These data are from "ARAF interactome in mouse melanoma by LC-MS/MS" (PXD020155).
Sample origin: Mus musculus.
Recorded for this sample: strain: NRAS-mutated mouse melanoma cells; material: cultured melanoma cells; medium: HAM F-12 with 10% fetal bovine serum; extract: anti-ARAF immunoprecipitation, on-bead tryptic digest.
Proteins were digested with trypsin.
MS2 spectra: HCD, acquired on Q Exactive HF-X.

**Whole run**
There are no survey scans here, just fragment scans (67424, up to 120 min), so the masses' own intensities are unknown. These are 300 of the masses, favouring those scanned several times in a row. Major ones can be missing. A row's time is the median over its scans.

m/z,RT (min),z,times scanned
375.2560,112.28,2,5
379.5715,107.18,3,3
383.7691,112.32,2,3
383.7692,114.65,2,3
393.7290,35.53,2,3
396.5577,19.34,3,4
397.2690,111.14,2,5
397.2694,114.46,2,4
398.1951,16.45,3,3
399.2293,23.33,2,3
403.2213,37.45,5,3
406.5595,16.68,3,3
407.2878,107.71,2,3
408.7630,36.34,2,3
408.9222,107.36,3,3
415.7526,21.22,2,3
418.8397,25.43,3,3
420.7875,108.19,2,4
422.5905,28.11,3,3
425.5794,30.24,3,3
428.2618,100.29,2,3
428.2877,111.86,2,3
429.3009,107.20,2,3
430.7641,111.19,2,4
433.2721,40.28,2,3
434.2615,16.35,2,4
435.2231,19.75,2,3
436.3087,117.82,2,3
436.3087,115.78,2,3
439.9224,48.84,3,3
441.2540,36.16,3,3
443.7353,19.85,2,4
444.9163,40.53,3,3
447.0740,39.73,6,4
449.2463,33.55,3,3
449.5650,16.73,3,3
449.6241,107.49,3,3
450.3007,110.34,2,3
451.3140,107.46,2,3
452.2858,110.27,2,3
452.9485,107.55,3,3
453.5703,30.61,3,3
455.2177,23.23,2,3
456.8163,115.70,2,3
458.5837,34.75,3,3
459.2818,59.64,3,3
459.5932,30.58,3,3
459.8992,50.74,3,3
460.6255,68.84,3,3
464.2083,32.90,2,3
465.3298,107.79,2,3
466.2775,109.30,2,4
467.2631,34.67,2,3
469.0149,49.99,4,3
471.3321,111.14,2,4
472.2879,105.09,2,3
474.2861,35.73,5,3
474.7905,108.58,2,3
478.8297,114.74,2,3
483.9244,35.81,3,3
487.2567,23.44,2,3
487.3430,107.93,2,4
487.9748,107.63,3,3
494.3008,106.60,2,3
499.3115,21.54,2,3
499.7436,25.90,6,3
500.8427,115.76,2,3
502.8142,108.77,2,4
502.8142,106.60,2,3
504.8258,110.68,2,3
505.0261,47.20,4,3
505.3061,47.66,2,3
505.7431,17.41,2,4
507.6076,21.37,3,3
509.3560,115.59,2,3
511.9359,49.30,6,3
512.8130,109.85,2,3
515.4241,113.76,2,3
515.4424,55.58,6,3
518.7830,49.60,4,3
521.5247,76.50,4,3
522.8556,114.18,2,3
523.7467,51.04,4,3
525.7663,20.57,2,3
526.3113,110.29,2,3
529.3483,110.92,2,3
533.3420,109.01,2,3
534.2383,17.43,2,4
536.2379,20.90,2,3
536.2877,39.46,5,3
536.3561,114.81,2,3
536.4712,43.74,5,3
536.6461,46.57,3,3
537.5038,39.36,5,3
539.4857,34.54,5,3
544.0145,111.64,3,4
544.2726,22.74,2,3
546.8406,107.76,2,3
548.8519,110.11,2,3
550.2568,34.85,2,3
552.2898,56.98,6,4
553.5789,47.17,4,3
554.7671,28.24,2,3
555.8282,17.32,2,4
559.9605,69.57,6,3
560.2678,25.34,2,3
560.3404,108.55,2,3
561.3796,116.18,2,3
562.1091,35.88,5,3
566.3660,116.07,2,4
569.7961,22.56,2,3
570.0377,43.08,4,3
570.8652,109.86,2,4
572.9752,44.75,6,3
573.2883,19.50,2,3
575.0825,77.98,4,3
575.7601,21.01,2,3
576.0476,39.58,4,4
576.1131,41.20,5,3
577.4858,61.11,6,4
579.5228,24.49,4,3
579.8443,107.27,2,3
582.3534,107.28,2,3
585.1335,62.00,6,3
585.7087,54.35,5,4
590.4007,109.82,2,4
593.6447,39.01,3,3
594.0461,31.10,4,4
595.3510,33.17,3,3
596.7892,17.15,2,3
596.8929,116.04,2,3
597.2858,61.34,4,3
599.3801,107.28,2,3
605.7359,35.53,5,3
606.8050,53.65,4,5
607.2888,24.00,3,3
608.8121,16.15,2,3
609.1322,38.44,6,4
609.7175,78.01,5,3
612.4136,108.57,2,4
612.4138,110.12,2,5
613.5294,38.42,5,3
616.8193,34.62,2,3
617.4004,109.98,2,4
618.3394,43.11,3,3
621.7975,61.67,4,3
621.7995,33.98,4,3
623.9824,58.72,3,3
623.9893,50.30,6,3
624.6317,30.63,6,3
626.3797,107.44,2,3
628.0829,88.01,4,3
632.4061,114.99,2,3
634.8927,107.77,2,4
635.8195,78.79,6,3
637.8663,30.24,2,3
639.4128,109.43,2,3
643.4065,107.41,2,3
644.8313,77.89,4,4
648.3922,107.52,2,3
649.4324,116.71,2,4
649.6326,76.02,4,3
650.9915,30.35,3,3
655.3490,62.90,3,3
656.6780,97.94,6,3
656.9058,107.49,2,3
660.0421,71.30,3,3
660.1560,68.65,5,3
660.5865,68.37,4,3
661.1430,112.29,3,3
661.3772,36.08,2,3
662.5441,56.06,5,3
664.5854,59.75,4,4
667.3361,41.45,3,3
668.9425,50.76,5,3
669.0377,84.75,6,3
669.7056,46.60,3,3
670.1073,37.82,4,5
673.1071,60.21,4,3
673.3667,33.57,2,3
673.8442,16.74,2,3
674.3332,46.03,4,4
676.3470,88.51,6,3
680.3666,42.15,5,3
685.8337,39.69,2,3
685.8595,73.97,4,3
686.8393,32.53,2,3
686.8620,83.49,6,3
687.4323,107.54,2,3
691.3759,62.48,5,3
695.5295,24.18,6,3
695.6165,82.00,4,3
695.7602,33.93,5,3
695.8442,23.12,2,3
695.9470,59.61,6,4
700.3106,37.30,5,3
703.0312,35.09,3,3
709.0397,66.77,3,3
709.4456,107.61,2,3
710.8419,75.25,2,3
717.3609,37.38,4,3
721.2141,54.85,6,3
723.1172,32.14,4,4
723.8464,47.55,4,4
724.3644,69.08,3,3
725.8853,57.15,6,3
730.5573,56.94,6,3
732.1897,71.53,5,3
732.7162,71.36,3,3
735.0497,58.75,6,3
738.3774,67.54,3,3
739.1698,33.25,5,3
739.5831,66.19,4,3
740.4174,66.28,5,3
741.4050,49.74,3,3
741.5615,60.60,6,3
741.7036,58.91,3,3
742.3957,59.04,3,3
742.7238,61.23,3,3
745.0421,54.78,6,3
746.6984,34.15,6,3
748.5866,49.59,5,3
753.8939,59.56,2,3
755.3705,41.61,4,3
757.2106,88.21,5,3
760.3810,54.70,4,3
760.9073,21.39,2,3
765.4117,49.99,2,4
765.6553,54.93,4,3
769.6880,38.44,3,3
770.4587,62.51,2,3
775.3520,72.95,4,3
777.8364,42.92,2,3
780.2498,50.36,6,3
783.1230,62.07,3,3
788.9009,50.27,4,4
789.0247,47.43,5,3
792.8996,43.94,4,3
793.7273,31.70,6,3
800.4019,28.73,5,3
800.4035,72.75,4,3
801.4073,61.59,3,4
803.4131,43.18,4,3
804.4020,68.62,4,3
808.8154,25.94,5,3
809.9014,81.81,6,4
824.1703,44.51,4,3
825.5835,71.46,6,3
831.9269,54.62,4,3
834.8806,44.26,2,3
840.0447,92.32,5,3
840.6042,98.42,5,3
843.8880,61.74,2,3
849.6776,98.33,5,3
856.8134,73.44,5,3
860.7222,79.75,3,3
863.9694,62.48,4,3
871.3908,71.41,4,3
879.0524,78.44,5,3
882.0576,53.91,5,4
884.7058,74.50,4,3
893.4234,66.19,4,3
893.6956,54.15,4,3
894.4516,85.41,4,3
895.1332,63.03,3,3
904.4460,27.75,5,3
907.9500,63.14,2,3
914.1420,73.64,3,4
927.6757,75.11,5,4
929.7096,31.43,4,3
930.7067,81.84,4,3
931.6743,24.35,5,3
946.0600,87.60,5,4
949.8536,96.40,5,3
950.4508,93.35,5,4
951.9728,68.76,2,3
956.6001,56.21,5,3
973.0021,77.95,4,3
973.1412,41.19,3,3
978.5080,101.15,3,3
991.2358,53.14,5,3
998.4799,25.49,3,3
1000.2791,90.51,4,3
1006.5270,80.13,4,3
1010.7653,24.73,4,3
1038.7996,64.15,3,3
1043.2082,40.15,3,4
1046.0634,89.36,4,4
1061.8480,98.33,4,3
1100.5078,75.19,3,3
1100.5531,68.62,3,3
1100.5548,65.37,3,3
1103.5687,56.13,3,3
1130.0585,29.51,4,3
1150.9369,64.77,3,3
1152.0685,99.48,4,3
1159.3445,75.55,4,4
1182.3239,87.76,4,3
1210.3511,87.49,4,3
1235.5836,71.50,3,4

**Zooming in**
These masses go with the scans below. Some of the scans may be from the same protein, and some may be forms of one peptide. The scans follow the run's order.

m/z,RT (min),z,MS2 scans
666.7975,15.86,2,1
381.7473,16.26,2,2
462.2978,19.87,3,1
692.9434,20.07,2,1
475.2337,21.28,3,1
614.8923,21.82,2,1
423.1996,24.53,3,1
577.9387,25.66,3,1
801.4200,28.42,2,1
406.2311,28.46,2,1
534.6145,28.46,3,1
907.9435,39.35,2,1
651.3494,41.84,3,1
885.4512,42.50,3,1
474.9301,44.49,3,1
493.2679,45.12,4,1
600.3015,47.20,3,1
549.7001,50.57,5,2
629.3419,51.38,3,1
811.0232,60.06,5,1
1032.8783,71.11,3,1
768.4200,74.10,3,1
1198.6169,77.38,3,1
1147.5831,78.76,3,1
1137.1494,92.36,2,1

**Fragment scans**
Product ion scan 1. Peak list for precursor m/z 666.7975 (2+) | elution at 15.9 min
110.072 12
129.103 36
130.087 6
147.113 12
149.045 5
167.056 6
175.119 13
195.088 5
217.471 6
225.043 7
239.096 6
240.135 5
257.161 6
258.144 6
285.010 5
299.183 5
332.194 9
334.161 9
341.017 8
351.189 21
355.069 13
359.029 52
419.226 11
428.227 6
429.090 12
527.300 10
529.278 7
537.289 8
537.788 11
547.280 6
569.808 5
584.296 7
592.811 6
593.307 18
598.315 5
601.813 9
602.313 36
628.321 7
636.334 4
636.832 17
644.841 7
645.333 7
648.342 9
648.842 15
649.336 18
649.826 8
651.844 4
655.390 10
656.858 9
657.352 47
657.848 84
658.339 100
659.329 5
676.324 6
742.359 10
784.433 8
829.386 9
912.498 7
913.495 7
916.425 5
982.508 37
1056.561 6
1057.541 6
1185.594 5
Matched peaks:
175.119  y1
628.321  y8
742.359  y10
829.386  y11
916.425  y12
Possible sequences:
- TGSGGGSSGGGGAGPGGR (probable, 90%)
Source protein: Protein PRRC2A (Prrc2a, Q7TSC1)
Probable co-eluting peptide: AAREVKEQSGQK/2 at m/z 665.86, with y1 147.113, b3 299.183, y3 332.194, y4 419.226, b4 428.227, y5 547.280, b6 655.390, y6 676.324, b7 784.433

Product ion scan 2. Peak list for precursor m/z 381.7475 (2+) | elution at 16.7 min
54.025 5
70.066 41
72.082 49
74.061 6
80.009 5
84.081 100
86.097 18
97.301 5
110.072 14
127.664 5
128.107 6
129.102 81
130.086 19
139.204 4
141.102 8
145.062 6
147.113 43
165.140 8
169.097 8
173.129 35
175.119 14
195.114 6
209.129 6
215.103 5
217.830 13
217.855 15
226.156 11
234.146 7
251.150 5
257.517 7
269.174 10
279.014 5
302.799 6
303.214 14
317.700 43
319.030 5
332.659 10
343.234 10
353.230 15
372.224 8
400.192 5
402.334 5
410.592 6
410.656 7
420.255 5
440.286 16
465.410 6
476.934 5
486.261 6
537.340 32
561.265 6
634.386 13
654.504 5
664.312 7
Matched peaks:
70.066  imm. P
72.082  imm. V
84.081  imm. K-NH3
129.102  y1-H2O
130.086  y1-NH3
147.113  y1
209.129  b2-NH3
226.156  b2
269.174  y5++
317.700  y6++
343.234  y3
440.286  y4
537.340  y5
634.386  y6
Possible sequences:
- KPPPPVK (confident, 99%)
Source protein: Protein PRRC2A (Prrc2a, Q7TSC1)

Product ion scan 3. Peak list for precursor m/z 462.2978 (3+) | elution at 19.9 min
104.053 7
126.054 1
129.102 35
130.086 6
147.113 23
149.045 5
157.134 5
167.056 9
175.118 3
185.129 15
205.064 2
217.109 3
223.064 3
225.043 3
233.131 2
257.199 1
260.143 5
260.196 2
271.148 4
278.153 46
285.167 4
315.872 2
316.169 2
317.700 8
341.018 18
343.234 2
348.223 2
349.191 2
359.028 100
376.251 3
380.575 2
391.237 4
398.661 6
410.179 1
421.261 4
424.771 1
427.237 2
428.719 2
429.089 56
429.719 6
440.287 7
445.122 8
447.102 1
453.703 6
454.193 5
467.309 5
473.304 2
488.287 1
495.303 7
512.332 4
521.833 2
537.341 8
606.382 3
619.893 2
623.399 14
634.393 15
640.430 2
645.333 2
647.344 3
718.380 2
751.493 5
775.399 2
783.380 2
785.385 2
Against scan 2, the neutral mass is about 622.39 Da heavier. Recurring here: scan 2's y1, y3, y4, y5, y6 and y6++.
Matched peaks:
129.102  y1-H2O
130.086  y1-NH3
147.113  y1
285.167  b3
317.700  y6++
343.234  y3
376.251  b7++
391.237  internal PPPV
440.287  y4
467.309  a5
473.304  b9++
488.287  internal PPPPV
495.303  b5
521.833  b10++
537.341  y5
619.893  b12++
623.399  b6
634.393  y6
751.493  b7
Possible sequences:
- RAGPIKKPPPPVK (confident, 99%)
Source protein: Protein PRRC2A (Prrc2a, Q7TSC1)

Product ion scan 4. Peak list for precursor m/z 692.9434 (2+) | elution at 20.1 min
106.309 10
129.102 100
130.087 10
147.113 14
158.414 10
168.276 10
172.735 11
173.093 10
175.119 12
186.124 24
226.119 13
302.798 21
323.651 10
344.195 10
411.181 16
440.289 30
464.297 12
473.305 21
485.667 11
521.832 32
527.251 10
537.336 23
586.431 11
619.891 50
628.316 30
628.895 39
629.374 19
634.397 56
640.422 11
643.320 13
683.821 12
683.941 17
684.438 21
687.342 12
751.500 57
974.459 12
The same neutral mass as scan 3, at another charge and at about the same time. The peaks in common include that scan's b7, b9++, b10++, b12++, y1, y4, y5 and y6.
Matched peaks:
129.102  y1-H2O
130.087  y1-NH3
147.113  y1
226.119  internal AGP
440.289  y4
464.297  b9-H2O++
473.305  b9++
521.832  b10++
537.336  y5
619.891  b12++
634.397  y6
683.941  p-H2O++
684.438  p-NH3++
751.500  b7
Possible sequences:
- RAGPIKKPPPPVK (probable, 90%)
Source protein: Protein PRRC2A (Prrc2a, Q7TSC1)

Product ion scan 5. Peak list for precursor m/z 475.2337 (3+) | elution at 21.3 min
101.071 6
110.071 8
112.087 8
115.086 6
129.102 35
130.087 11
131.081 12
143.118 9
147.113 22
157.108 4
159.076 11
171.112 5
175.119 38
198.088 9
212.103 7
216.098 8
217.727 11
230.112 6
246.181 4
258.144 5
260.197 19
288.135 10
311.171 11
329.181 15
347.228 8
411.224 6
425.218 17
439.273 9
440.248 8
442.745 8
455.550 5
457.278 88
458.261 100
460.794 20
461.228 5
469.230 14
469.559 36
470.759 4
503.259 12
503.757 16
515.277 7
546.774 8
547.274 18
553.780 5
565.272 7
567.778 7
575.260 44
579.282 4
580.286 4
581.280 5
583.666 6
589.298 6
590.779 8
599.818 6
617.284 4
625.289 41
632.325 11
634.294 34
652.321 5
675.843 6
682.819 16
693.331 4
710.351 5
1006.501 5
Matched peaks:
101.071  imm. Q
112.087  imm. R-NH3
157.108  y1-H2O
175.119  y1
288.135  y5++
425.218  b7++
469.230  p-H2O+++
469.559  p-NH3+++
565.272  b5
567.778  b10++
575.260  y5
590.779  y10++
625.289  b11++
634.294  y11++
693.331  b6
Possible sequences:
- RSFSSQRPGMDR (confident, 99%)
Source protein: Protein PRRC2A (Prrc2a, Q7TSC1)

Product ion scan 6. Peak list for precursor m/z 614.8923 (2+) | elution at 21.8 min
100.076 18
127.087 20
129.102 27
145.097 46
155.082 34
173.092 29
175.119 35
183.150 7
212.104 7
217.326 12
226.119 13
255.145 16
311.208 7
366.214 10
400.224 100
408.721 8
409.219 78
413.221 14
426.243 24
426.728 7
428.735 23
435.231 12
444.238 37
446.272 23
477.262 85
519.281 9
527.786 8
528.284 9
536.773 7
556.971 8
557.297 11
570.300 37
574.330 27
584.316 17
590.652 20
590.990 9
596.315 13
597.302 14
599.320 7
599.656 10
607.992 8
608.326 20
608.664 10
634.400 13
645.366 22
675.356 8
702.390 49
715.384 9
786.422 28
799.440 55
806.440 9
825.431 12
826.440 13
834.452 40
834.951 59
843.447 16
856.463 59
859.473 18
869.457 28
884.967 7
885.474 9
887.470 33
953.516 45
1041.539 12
Matched peaks:
129.102  y1-H2O
226.119  b3
634.400  y6
Possible sequences:
- AGPIKKPPPPVK (possible, 60%)
Source protein: Protein PRRC2A (Prrc2a, Q7TSC1), if the peptide is right
Probable co-eluting peptide: ATGGNRTKTPGPGAQSALR/3 at m/z 614.00, with b2 173.092, y1 175.119, y4 446.272, y5 574.330, y6 645.366, y7 702.390, b8 786.422, y8 799.440, y9 856.463, b9 887.470, y10 953.516, b11 1041.539

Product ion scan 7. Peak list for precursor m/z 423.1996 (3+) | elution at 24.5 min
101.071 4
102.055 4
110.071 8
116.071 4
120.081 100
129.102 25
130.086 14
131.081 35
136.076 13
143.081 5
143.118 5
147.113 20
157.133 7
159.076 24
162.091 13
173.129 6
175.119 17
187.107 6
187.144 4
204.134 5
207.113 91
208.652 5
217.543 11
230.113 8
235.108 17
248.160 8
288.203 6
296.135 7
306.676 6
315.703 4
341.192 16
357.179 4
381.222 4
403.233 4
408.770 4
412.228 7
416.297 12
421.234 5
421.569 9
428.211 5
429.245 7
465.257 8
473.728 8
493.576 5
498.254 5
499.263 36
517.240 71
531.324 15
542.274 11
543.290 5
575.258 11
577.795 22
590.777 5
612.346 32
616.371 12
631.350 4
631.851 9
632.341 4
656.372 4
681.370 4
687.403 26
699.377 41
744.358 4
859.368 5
Compared with scan 5, the neutral mass is about 156.10 Da lighter. The peaks in common include that scan's y1, y5 and y10++.
Matched peaks:
101.071  imm. Q
120.081  imm. F
175.119  y1
207.113  a2
235.108  b2
357.179  y6-H2O++
473.728  y8++
517.240  y9++
575.258  y5
590.777  y10++
Possible sequences:
- SFSSQRPGMDR (confident, 98%)
Source protein: Protein PRRC2A (Prrc2a, Q7TSC1)

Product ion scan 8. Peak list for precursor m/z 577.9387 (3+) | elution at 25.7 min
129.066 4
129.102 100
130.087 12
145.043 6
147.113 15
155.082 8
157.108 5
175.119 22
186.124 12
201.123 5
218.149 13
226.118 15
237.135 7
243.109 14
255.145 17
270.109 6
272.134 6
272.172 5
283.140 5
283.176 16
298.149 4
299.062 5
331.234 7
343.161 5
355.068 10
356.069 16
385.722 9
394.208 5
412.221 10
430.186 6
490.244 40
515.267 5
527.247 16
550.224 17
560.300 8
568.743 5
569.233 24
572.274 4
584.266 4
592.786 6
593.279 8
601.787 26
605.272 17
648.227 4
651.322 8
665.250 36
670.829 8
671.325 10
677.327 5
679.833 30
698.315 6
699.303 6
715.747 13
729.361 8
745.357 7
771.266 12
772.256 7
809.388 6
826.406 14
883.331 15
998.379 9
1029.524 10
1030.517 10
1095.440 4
Matched peaks:
129.066  b2
157.108  y1-H2O
175.119  y1
243.109  b3
385.722  y6++
592.786  y10-H2O++
593.279  y10-NH3++
601.787  y10++
651.322  y11++
670.829  y12-H2O++
671.325  y12-NH3++
679.833  y12++
745.357  y13++
Possible sequences:
- AGNMGVGMEDGERPRR (probable, 90%)
Source protein: Protein PRRC2A (Prrc2a, Q7TSC1)
Probable co-eluting peptide: RDYDDMSPR/2 at m/z 577.75, with b2 272.134, y2 272.172, y4 490.244, b4 550.224, y5 605.272, b5 665.250

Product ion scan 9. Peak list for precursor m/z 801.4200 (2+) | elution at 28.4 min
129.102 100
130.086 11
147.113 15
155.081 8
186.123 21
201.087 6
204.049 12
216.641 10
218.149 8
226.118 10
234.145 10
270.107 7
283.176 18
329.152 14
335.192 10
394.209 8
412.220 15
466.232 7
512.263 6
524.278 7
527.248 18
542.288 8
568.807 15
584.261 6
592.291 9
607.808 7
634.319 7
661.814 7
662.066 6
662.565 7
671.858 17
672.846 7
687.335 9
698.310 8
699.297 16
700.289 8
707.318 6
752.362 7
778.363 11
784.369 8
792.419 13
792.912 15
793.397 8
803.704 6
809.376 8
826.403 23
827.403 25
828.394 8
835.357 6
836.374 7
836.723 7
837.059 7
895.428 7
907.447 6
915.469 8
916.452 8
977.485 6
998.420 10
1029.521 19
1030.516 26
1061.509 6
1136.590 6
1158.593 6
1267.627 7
Matched peaks:
129.102  y1-H2O
130.086  y1-NH3
147.113  y1
234.145  y2
329.152  b3
335.192  y3
466.232  y4
512.263  b10++
568.807  b11++
634.319  b12++
687.335  b6
792.419  p-H2O++
792.912  p-NH3++
1136.590  b11
1267.627  b12
Possible sequences:
- RGDKETPPAALMTSK (confident, 99%)
Source protein: Protein PRRC2A (Prrc2a, Q7TSC1)

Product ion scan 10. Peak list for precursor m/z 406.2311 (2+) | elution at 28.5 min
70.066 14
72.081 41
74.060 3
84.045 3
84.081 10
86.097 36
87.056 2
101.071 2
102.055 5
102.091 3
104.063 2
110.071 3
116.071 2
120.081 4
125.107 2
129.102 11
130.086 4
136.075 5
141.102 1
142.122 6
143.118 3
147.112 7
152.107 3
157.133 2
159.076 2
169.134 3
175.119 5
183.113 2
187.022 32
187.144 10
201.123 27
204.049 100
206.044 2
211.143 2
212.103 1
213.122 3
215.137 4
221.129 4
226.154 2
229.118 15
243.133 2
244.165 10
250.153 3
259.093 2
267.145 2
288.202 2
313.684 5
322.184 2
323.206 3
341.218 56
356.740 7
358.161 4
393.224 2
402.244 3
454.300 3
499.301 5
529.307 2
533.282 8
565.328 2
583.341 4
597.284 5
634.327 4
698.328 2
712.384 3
Matched peaks:
70.066  imm. P
72.081  imm. V
84.045  imm. E-H2O
84.081  imm. K-NH3
86.097  imm. L/I
102.055  imm. E
129.102  y1-H2O
130.086  y1-NH3
147.112  y1
201.123  a2
211.143  internal LP
215.137  internal EL-CO
226.154  y2-H2O
229.118  b2
243.133  internal EL
244.165  y2
259.093  internal EE
323.206  y3-H2O
341.218  y3
358.161  b3
454.300  y4
565.328  y5-H2O
583.341  y5
712.384  y6
Possible sequences:
- VEELPPK (confident, 99%)
Source protein: Protein PRRC2A (Prrc2a, Q7TSC1) (or a close relative)

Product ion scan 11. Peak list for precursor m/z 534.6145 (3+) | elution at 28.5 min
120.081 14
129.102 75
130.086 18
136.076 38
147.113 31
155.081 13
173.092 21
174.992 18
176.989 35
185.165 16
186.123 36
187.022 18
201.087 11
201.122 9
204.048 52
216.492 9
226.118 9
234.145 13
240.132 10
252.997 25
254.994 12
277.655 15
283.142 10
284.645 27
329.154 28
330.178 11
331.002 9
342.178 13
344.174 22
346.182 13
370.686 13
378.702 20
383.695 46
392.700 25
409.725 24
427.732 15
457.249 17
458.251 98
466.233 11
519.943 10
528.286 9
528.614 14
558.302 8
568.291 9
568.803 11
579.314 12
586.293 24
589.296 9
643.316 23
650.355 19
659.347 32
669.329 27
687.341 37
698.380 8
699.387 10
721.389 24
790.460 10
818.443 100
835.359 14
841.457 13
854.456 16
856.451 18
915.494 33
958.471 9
The same neutral mass as scan 9, at another charge and at about the same time. Recurring here: scan 9's b3, b6, b11++, y1, y2 and y4.
Matched peaks:
129.102  y1-H2O
130.086  y1-NH3
147.113  y1
234.145  y2
240.132  internal PAA
284.645  b5-H2O++
329.154  b3
344.174  b6++
346.182  internal LMT
383.695  b7-H2O++
392.700  b7++
409.725  y8++
457.249  b4
458.251  y9++
466.233  y4
528.614  p-H2O+++
558.302  a5
568.803  b11++
579.314  y5
586.293  b5
650.355  y6
659.347  a6
669.329  b6-H2O
687.341  b6
721.389  y7
818.443  y8
915.494  y9
Possible sequences:
- RGDKETPPAALMTSK (confident, 99%)
Source protein: Protein PRRC2A (Prrc2a, Q7TSC1)

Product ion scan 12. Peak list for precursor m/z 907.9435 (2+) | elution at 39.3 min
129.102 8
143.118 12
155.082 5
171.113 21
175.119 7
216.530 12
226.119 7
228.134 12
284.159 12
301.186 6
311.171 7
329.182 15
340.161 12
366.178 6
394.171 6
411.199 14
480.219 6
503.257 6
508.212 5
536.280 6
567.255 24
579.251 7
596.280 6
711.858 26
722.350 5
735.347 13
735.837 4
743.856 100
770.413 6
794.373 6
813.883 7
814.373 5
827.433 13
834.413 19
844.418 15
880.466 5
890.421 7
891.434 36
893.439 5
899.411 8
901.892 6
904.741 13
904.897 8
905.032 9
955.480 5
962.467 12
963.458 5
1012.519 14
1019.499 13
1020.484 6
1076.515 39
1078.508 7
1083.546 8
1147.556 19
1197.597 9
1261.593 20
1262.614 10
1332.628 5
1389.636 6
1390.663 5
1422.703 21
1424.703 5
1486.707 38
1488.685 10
Matched peaks:
143.118  a2
155.082  internal PG
171.113  b2
175.119  y1
226.119  internal PGA
228.134  b3
301.186  a4
311.171  b4-H2O
329.182  b4
340.161  internal PGAN
411.199  internal PGANA
480.219  y4
503.257  y5-CH4SO
536.280  b7-H2O
567.255  y5
711.858  y17-CH4SO++
722.350  b9-NH3
735.347  y17-NH3++
743.856  y17++
770.413  y8-CH4SO
794.373  y18++
813.883  y19-H2O++
814.373  y19-NH3++
827.433  y9-CH4SO
834.413  y8
891.434  y9
962.467  y10
963.458  b13-H2O
1012.519  y12-CH4SO
1019.499  y11
1076.515  y12
1147.556  y13
1197.597  y14-CH4SO
1261.593  y14
1332.628  y15
1422.703  y17-CH4SO
1486.707  y17
Possible sequences:
- AVGTPGANAGGAGPGISAM[Oxidation]SR (confident, 99%)
Source protein: Protein PRRC2A (Prrc2a, Q7TSC1)

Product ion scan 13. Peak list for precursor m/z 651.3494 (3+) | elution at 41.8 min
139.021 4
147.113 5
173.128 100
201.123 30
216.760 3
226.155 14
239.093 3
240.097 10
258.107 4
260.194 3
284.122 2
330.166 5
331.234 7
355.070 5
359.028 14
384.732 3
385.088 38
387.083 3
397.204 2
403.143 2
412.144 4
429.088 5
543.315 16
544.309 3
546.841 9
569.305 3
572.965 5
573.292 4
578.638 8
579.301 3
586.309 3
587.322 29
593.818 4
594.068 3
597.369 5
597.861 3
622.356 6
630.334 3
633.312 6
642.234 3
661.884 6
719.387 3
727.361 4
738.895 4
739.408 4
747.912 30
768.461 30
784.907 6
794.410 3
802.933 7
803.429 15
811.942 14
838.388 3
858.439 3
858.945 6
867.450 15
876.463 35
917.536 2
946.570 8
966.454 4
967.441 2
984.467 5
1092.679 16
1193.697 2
Matched peaks:
147.113  y1
173.128  a2
201.123  b2
226.155  internal PK
240.097  internal EQ-H2O
258.107  internal EQ
260.194  y2
284.122  internal PDA
330.166  b3
331.234  y3
384.732  y7++
403.143  internal GDET
543.315  y5
546.841  y10++
597.369  y11++
622.356  internal PKPDAL
661.884  y12++
747.912  y14++
768.461  y7
802.933  y15-H2O++
803.429  y15-NH3++
811.942  y15++
867.450  y16-H2O++
876.463  y16++
1092.679  y10
Possible sequences:
- SLEQGDETPKVPKPDALK (confident, 99%)
Source protein: Protein PRRC2A (Prrc2a, Q7TSC1)

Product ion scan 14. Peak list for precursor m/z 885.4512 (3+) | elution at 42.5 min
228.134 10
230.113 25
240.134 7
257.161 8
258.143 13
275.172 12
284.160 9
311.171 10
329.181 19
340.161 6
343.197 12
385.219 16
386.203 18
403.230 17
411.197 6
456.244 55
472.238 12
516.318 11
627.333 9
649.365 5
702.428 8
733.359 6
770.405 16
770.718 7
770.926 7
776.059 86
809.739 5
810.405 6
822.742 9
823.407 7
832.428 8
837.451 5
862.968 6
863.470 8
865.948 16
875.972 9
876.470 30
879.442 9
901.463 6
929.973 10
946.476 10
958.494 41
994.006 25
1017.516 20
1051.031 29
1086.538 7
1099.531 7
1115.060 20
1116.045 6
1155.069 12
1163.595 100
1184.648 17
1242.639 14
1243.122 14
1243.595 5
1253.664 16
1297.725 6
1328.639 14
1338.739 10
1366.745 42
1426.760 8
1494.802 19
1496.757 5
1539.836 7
Compared with scan 12, this peptide measures about 839.46 Da heavier. Shared peaks include scan 12's b3 and b4. Shifted by that mass, divided by the ion's charge: scan 12's y17++ to 1163.595 (y25++ here).
Matched peaks:
228.134  b3
240.134  internal VGT-H2O
258.143  internal VGT
311.171  b4-H2O
329.181  b4
340.161  internal PGAN
343.197  y6-NH3++
411.197  internal PGANA
702.428  y6
809.739  y26+++
837.451  y16++
865.948  y17++
879.442  p-H2O+++
901.463  y18++
929.973  y19++
958.494  y20++
994.006  y21++
1051.031  y22++
1086.538  y23++
1115.060  y24++
1155.069  y25-NH3++
1163.595  y25++
1242.639  y27++
Possible sequences:
- AVGTPGANAGGAGPGISAMSRGDLSQRAK (probable, 90%)
Source protein: Protein PRRC2A (Prrc2a, Q7TSC1)
Probable co-eluting peptide: TQLEINGRNNLIQQK/2 at m/z 884.99, with b2 230.113, y2 275.172, y3 403.230, b4 472.238, y10 1184.648, b11 1253.664, y11 1297.725, b12 1366.745, b13 1494.802

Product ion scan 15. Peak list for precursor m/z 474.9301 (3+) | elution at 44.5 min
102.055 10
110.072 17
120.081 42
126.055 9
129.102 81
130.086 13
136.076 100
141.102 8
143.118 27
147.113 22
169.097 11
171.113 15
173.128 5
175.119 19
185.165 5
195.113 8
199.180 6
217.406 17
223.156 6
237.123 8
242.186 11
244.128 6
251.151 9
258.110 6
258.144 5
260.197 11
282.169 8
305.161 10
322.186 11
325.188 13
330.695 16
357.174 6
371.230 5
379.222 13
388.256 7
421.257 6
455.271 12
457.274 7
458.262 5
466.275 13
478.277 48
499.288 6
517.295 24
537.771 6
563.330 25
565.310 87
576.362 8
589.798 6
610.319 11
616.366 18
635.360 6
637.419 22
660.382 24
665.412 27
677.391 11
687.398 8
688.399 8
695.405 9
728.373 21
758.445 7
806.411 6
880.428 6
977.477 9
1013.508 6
Matched peaks:
120.081  imm. F
136.076  imm. Y
175.119  y1
242.186  b2
244.128  internal SGV
305.161  y2-NH3
322.186  y2
421.257  y3
478.277  y4
565.310  y5
677.391  b7-H2O
695.405  b7
728.373  y6
1013.508  y9
Possible sequences:
- LKAPPSTYSGVFR (confident, 99%)
Source protein: Protein PRRC2A (Prrc2a, Q7TSC1)

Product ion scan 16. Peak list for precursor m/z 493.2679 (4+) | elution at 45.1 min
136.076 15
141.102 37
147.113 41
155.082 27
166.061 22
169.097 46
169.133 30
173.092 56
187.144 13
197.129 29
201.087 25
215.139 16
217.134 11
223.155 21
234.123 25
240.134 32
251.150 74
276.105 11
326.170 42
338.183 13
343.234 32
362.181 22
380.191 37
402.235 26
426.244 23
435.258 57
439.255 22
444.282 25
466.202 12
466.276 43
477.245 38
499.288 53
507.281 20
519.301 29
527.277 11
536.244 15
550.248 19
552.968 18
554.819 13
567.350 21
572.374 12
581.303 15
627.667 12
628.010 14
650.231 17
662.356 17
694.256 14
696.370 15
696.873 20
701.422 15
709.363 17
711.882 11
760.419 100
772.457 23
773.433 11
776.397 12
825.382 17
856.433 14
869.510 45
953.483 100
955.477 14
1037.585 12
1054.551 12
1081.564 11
Matched peaks:
136.076  imm. Y
147.113  y1
173.092  a2
201.087  b2
326.170  internal PVE
362.181  internal ELH-H2O
380.191  internal ELH
439.255  internal PVEL
466.276  y3
477.245  y7++
507.281  y12+++
552.968  y13+++
567.350  internal PVELK
581.303  y4
662.356  y10++
709.363  y5
760.419  y12++
776.397  b7
856.433  y6
953.483  y7
Possible sequences:
- AELHPVELKPFQDYRK (confident, 99%)
Source protein: Protein PRRC2A (Prrc2a, Q7TSC1)

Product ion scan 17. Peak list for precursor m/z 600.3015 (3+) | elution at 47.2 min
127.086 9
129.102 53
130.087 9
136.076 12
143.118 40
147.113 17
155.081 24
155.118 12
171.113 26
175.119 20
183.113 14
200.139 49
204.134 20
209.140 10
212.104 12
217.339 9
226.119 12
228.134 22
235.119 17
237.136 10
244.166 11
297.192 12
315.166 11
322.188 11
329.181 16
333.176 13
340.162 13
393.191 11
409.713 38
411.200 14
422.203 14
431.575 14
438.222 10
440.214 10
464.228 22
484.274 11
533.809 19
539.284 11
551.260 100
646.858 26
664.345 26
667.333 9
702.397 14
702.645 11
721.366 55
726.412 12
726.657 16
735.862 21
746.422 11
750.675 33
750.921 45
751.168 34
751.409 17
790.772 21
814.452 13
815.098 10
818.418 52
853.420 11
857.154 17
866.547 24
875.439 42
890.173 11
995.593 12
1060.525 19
Against scan 12, this peptide measures about 15.99 Da lighter. Shared peaks include that scan's b2, b3, b4 and y1. Moved by the same mass: scan 12's y4 to 464.228, y5 to 551.260, y8 to 818.418, y9 to 875.439, y12 to 1060.525.
Matched peaks:
127.086  internal PG-CO
143.118  a2
155.081  internal PG
171.113  b2
175.119  y1
200.139  a3
212.104  internal GPG
226.119  internal PGA
228.134  b3
329.181  b4
340.162  internal PGAN
393.191  y3
409.713  y8++
411.200  internal PGANA
438.222  y9++
464.228  y4
551.260  y5
664.345  y6
721.366  y7
735.862  y17++
818.418  y8
853.420  b11
875.439  y9
1060.525  y12
Possible sequences:
- AVGTPGANAGGAGPGISAMSR (confident, 99%)
Source protein: Protein PRRC2A (Prrc2a, Q7TSC1)

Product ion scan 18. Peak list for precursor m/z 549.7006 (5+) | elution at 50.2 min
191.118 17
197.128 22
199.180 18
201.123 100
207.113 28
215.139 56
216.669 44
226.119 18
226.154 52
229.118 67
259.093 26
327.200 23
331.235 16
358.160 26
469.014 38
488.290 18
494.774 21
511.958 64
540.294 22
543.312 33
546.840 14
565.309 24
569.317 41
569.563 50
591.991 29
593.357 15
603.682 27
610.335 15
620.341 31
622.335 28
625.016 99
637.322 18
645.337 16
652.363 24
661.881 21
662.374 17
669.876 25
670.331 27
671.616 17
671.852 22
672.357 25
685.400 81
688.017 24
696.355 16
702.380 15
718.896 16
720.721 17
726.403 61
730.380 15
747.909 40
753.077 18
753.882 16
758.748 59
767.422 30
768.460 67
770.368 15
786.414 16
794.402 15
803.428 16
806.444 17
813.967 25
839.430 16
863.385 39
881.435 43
Relative to scan 13, this peptide measures about 792.44 Da heavier. The peaks in common include that scan's y3, y5, y7, y10++, y12++ and y14++.
Matched peaks:
201.123  a2
229.118  b2
327.200  y6-H2O++
331.235  y3
358.160  b3
543.312  y5
546.840  y10++
622.335  y17+++
645.337  b12-H2O++
652.363  internal PPKSLE
661.881  y12++
726.403  y20+++
747.909  y14++
758.748  y21+++
768.460  y7
803.428  y15-NH3++
Possible sequences:
- VEELPPKSLEQGDETPKVPKPDALK (probable, 90%)
Source protein: Protein PRRC2A (Prrc2a, Q7TSC1)

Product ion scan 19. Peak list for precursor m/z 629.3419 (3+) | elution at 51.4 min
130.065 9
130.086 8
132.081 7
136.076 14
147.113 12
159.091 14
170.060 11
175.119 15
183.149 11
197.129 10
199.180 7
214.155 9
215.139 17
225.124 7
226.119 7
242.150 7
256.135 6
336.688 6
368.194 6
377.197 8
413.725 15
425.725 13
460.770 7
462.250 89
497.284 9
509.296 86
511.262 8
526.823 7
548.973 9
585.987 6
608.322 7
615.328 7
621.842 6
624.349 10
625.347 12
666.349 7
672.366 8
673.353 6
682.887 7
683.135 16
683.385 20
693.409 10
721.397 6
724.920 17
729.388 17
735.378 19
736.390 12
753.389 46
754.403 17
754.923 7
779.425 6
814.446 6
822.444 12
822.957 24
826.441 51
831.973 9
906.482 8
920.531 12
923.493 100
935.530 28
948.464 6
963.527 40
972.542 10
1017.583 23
Matched peaks:
175.119  y1
215.139  a2
225.124  b2-H2O
226.119  internal QP
336.688  y6++
368.194  b6-H2O++
377.197  b6++
413.725  y8++
425.725  b7++
462.250  y9++
511.262  internal PREQ
672.366  y6
721.397  internal PREQPL
729.388  y7
735.378  b6-H2O
753.389  b6
822.444  y15++
826.441  y8
923.493  y9
935.530  a8
963.527  b8
Possible sequences:
- ELPREQPLPPGPIGTER (confident, 99%)
Source protein: Protein PRRC2A (Prrc2a, Q7TSC1)

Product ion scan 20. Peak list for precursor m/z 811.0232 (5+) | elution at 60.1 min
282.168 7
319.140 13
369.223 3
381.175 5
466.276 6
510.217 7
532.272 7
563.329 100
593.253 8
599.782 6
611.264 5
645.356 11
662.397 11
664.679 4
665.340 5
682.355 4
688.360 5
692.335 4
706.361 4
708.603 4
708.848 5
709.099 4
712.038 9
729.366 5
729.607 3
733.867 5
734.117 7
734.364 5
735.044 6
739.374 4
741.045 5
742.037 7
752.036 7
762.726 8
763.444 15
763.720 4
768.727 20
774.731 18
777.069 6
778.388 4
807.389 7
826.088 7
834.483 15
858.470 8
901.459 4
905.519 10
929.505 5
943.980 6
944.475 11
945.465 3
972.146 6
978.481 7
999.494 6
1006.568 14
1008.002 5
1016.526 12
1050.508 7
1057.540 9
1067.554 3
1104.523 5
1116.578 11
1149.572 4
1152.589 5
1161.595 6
Matched peaks:
282.168  y5++
369.223  y3
381.175  internal PGPE
466.276  y4
510.217  internal PGPEE
563.329  y5
599.782  b11++
611.264  internal PGPEET
662.397  y6
664.679  b19+++
688.360  b20+++
692.335  b13++
712.038  b21+++
741.045  b22+++
763.444  y7
774.731  b23+++
826.088  b25+++
834.483  y8
901.459  b27+++
905.519  y9
944.475  b28+++
1006.568  y10
1067.554  b21++
1152.589  b23-H2O++
1161.595  b23++
Possible sequences:
- QERENAARGADGKPPSLTLAASTPGPEETLTAATVPPPPR (probable, 90%)
Source protein: Protein PRRC2A (Prrc2a, Q7TSC1)

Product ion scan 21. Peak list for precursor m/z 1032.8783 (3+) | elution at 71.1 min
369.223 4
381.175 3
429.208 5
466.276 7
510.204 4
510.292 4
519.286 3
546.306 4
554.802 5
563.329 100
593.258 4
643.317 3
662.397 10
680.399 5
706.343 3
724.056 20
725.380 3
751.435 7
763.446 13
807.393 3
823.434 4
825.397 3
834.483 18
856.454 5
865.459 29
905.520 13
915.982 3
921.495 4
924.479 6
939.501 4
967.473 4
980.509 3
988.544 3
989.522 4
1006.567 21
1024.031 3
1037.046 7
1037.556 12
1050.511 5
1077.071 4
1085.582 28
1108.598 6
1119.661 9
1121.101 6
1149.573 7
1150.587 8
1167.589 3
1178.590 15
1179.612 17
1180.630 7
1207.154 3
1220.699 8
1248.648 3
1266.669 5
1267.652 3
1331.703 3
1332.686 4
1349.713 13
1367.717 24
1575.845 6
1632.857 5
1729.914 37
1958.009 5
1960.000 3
Compared with scan 20, this peptide measures about 954.47 Da lighter. The peaks in common include scan 20's y3, y4, y5, y6, y7, y8, y9 and y10.
Matched peaks:
369.223  y3
381.175  internal PGPE
429.208  b5
466.276  y4
519.286  b11++
546.306  y5-NH3
554.802  b12++
563.329  y5
662.397  y6
763.446  y7
823.434  b9
834.483  y8
856.454  y17-H2O++
865.459  y17++
905.520  y9
915.982  y18++
924.479  b10
1006.567  y10
1037.556  b11
1108.598  b12
1119.661  y11
1167.589  b25++
1220.699  y12
1248.648  b14-H2O
1266.669  b14
1267.652  b27++
1349.713  b15-H2O
1367.717  b15
1575.845  y15
1632.857  y16
1729.914  y17
Possible sequences:
- GADGKPPSLTLAASTPGPEETLTAATVPPPPR (confident, 99%)
Source protein: Protein PRRC2A (Prrc2a, Q7TSC1)

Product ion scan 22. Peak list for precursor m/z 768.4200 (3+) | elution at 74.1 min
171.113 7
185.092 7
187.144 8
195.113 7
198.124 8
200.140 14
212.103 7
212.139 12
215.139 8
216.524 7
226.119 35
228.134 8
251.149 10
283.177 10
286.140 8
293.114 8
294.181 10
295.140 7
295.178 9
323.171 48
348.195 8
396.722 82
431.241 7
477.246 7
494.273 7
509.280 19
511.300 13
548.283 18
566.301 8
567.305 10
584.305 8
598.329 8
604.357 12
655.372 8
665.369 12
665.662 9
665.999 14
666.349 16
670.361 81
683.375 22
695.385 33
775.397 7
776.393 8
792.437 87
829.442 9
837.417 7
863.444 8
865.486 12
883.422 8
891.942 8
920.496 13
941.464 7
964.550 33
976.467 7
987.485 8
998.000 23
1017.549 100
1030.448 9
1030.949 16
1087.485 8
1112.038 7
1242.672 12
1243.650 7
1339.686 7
Matched peaks:
171.113  internal LG
185.092  internal PS
195.113  internal PP
198.124  internal PQ-CO
200.140  internal QV-CO
226.119  internal PQ
228.134  internal QV
286.140  b3
323.171  internal PPQ
348.195  y7++
396.722  y8++
477.246  internal PPQPG
494.273  y5-NH3
509.280  y11++
511.300  y5
548.283  internal PPQPGA
584.305  b6
598.329  y6
665.369  b7-H2O
666.349  b7-NH3
670.361  y14++
683.375  b7
695.385  y7
792.437  y8
920.496  y10
964.550  b10
1017.549  y11
1242.672  y13
Possible sequences:
- EGVLGQVPLAPPQPGAPPSPAPAR (probable, 90%)
Source protein: Protein PRRC2A (Prrc2a, Q7TSC1)

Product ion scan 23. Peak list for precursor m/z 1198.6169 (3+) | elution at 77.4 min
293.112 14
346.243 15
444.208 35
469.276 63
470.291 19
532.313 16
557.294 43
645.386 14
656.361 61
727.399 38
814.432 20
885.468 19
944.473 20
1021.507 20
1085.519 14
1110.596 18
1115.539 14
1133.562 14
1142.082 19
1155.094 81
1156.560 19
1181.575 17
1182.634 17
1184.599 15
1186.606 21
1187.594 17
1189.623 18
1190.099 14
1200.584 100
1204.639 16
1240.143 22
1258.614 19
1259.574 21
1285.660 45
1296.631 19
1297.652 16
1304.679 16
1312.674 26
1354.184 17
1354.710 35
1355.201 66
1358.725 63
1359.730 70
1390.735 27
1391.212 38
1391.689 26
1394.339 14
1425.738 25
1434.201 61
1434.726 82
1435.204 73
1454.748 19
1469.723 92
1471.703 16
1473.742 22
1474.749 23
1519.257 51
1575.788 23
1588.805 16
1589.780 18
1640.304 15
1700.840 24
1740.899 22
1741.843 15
Matched peaks:
444.208  b4
469.276  y4
557.294  b5
656.361  b6
727.399  b7
814.432  b8
885.468  b9
944.473  y9
1085.519  y11-NH3
1115.539  b11
1155.094  y21++
1181.575  y12-H2O
1186.606  b12
1189.623  b22-NH3++
1204.639  y22++
1240.143  y23++
1285.660  b13
1304.679  y24++
1312.674  y13
1355.201  y25++
1390.735  y26++
1425.738  y14
1434.201  y27++
1454.748  b28-NH3++
1469.723  y28++
1519.257  y29++
1740.899  y16
Possible sequences:
- GEKELVASATEAVPISRDWELLPSASTSAEPQPK (probable, 90%)
Source protein: Protein PRRC2A (Prrc2a, Q7TSC1)

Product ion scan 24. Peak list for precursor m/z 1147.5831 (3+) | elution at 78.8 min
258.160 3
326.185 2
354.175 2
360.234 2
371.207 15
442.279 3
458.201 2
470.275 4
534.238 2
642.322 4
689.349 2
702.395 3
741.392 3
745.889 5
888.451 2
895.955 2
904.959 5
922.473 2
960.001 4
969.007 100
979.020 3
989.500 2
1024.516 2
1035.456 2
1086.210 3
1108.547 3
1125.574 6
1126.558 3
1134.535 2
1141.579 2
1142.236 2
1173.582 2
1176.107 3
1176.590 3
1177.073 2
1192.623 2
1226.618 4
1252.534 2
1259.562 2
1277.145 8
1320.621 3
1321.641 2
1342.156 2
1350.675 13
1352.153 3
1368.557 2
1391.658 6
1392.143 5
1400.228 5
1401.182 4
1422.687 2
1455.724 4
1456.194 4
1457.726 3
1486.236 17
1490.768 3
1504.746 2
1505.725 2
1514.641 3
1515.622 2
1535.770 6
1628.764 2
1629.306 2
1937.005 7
Matched peaks:
371.207  b3
442.279  a4
458.201  internal WVGD
470.275  b4
534.238  y4
642.322  b6
741.392  b7
888.451  b8
960.001  y17-H2O++
969.007  y17++
989.500  b9
1086.210  y29+++
1125.574  y20++
1141.579  p-H2O+++
1173.582  b11-H2O
1176.107  y21++
1226.618  y22++
1277.145  y23++
1342.156  y24-NH3++
1350.675  y24++
1457.726  y26++
1486.236  y27++
1504.746  b14
1535.770  y28++
1937.005  y17
Possible sequences:
- LAWVGDVFTTTPTDPRPLTSPLRQAADEEEK (probable, 90%)
Source protein: Protein PRRC2A (Prrc2a, Q7TSC1)

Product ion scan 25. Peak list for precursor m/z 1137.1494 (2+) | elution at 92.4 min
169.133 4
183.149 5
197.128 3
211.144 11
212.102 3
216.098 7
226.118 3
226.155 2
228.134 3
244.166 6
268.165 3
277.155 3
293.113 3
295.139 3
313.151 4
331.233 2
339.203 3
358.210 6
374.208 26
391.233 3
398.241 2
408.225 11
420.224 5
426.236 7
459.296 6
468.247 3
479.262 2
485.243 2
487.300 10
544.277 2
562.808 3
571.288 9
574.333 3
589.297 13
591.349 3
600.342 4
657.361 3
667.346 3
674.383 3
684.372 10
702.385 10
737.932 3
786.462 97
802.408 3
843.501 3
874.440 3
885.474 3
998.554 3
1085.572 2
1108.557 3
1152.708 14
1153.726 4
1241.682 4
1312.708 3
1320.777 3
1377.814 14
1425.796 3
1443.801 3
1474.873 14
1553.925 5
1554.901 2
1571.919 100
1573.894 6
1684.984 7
Matched peaks:
183.149  internal PL-CO
211.144  internal PL
216.098  b2
226.118  internal QP
228.134  internal GVA
277.155  internal LY
295.139  b3-H2O
313.151  b3
331.233  y3
339.203  internal QPL
374.208  internal PLY
398.241  a4
408.225  b4-H2O
420.224  internal PPGPA
426.236  b4
571.288  b5-H2O
589.297  b5
674.383  a6
684.372  b6-H2O
702.385  b6
737.932  y16++
786.462  y17++
1152.708  y12
1320.777  y14
1377.814  y15
1474.873  y16
1553.925  y17-H2O
1554.901  y17-NH3
1571.919  y17
1684.984  y18
Possible sequences:
- SQPLYLPPGPAPPSALLSGVALK (probable, 90%)
Source protein: Protein PRRC2A (Prrc2a, Q7TSC1)

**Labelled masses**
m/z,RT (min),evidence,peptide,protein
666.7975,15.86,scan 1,TGSGGGSSGGGGAGPGGR,Prrc2a
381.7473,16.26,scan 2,KPPPPVK,Prrc2a
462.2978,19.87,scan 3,RAGPIKKPPPPVK,Prrc2a
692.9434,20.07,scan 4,RAGPIKKPPPPVK,Prrc2a
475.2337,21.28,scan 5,RSFSSQRPGMDR,Prrc2a
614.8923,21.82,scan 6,AGPIKKPPPPVK (uncertain),"Prrc2a, if the peptide is right"
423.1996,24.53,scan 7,SFSSQRPGMDR,Prrc2a
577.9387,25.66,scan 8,AGNMGVGMEDGERPRR,Prrc2a
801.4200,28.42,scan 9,RGDKETPPAALMTSK,Prrc2a
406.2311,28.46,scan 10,VEELPPK,Prrc2a (or a close relative)
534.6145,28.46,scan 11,RGDKETPPAALMTSK,Prrc2a
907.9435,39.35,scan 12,AVGTPGANAGGAGPGISAM[Oxidation]SR,Prrc2a
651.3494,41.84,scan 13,SLEQGDETPKVPKPDALK,Prrc2a
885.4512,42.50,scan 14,AVGTPGANAGGAGPGISAMSRGDLSQRAK,Prrc2a
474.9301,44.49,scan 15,LKAPPSTYSGVFR,Prrc2a
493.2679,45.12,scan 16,AELHPVELKPFQDYRK,Prrc2a
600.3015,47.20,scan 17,AVGTPGANAGGAGPGISAMSR,Prrc2a
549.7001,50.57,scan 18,VEELPPKSLEQGDETPKVPKPDALK,Prrc2a
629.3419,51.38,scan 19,ELPREQPLPPGPIGTER,Prrc2a
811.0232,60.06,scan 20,QERENAARGADGKPPSLTLAASTPGPEETLTAATVPPPPR,Prrc2a
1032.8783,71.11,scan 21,GADGKPPSLTLAASTPGPEETLTAATVPPPPR,Prrc2a
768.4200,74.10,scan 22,EGVLGQVPLAPPQPGAPPSPAPAR,Prrc2a
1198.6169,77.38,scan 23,GEKELVASATEAVPISRDWELLPSASTSAEPQPK,Prrc2a
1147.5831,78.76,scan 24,LAWVGDVFTTTPTDPRPLTSPLRQAADEEEK,Prrc2a
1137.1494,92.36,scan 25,SQPLYLPPGPAPPSALLSGVALK,Prrc2a

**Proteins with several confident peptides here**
- Scans 1, 2, 3, 4, 5, 7, 8, 9, 10, 11, 12, 13, 14, 15, 16, 17, 18, 19, 20, 21, 22, 23, 24 and 25: 21 peptides of Protein PRRC2A (Prrc2a, Q7TSC1). These scans cover residues 789-819, 947-984, 1127-1150, 1222-1237, 1257-1296, 1331-1374, 1379-1390, 1401-1418, 1720-1736, 1780-1813, 1877-1899, 2049-2064 and 2091-2103 of its 2158 residues. 1 of the peptides could also come from a close relative. Scan 6 may belong here too.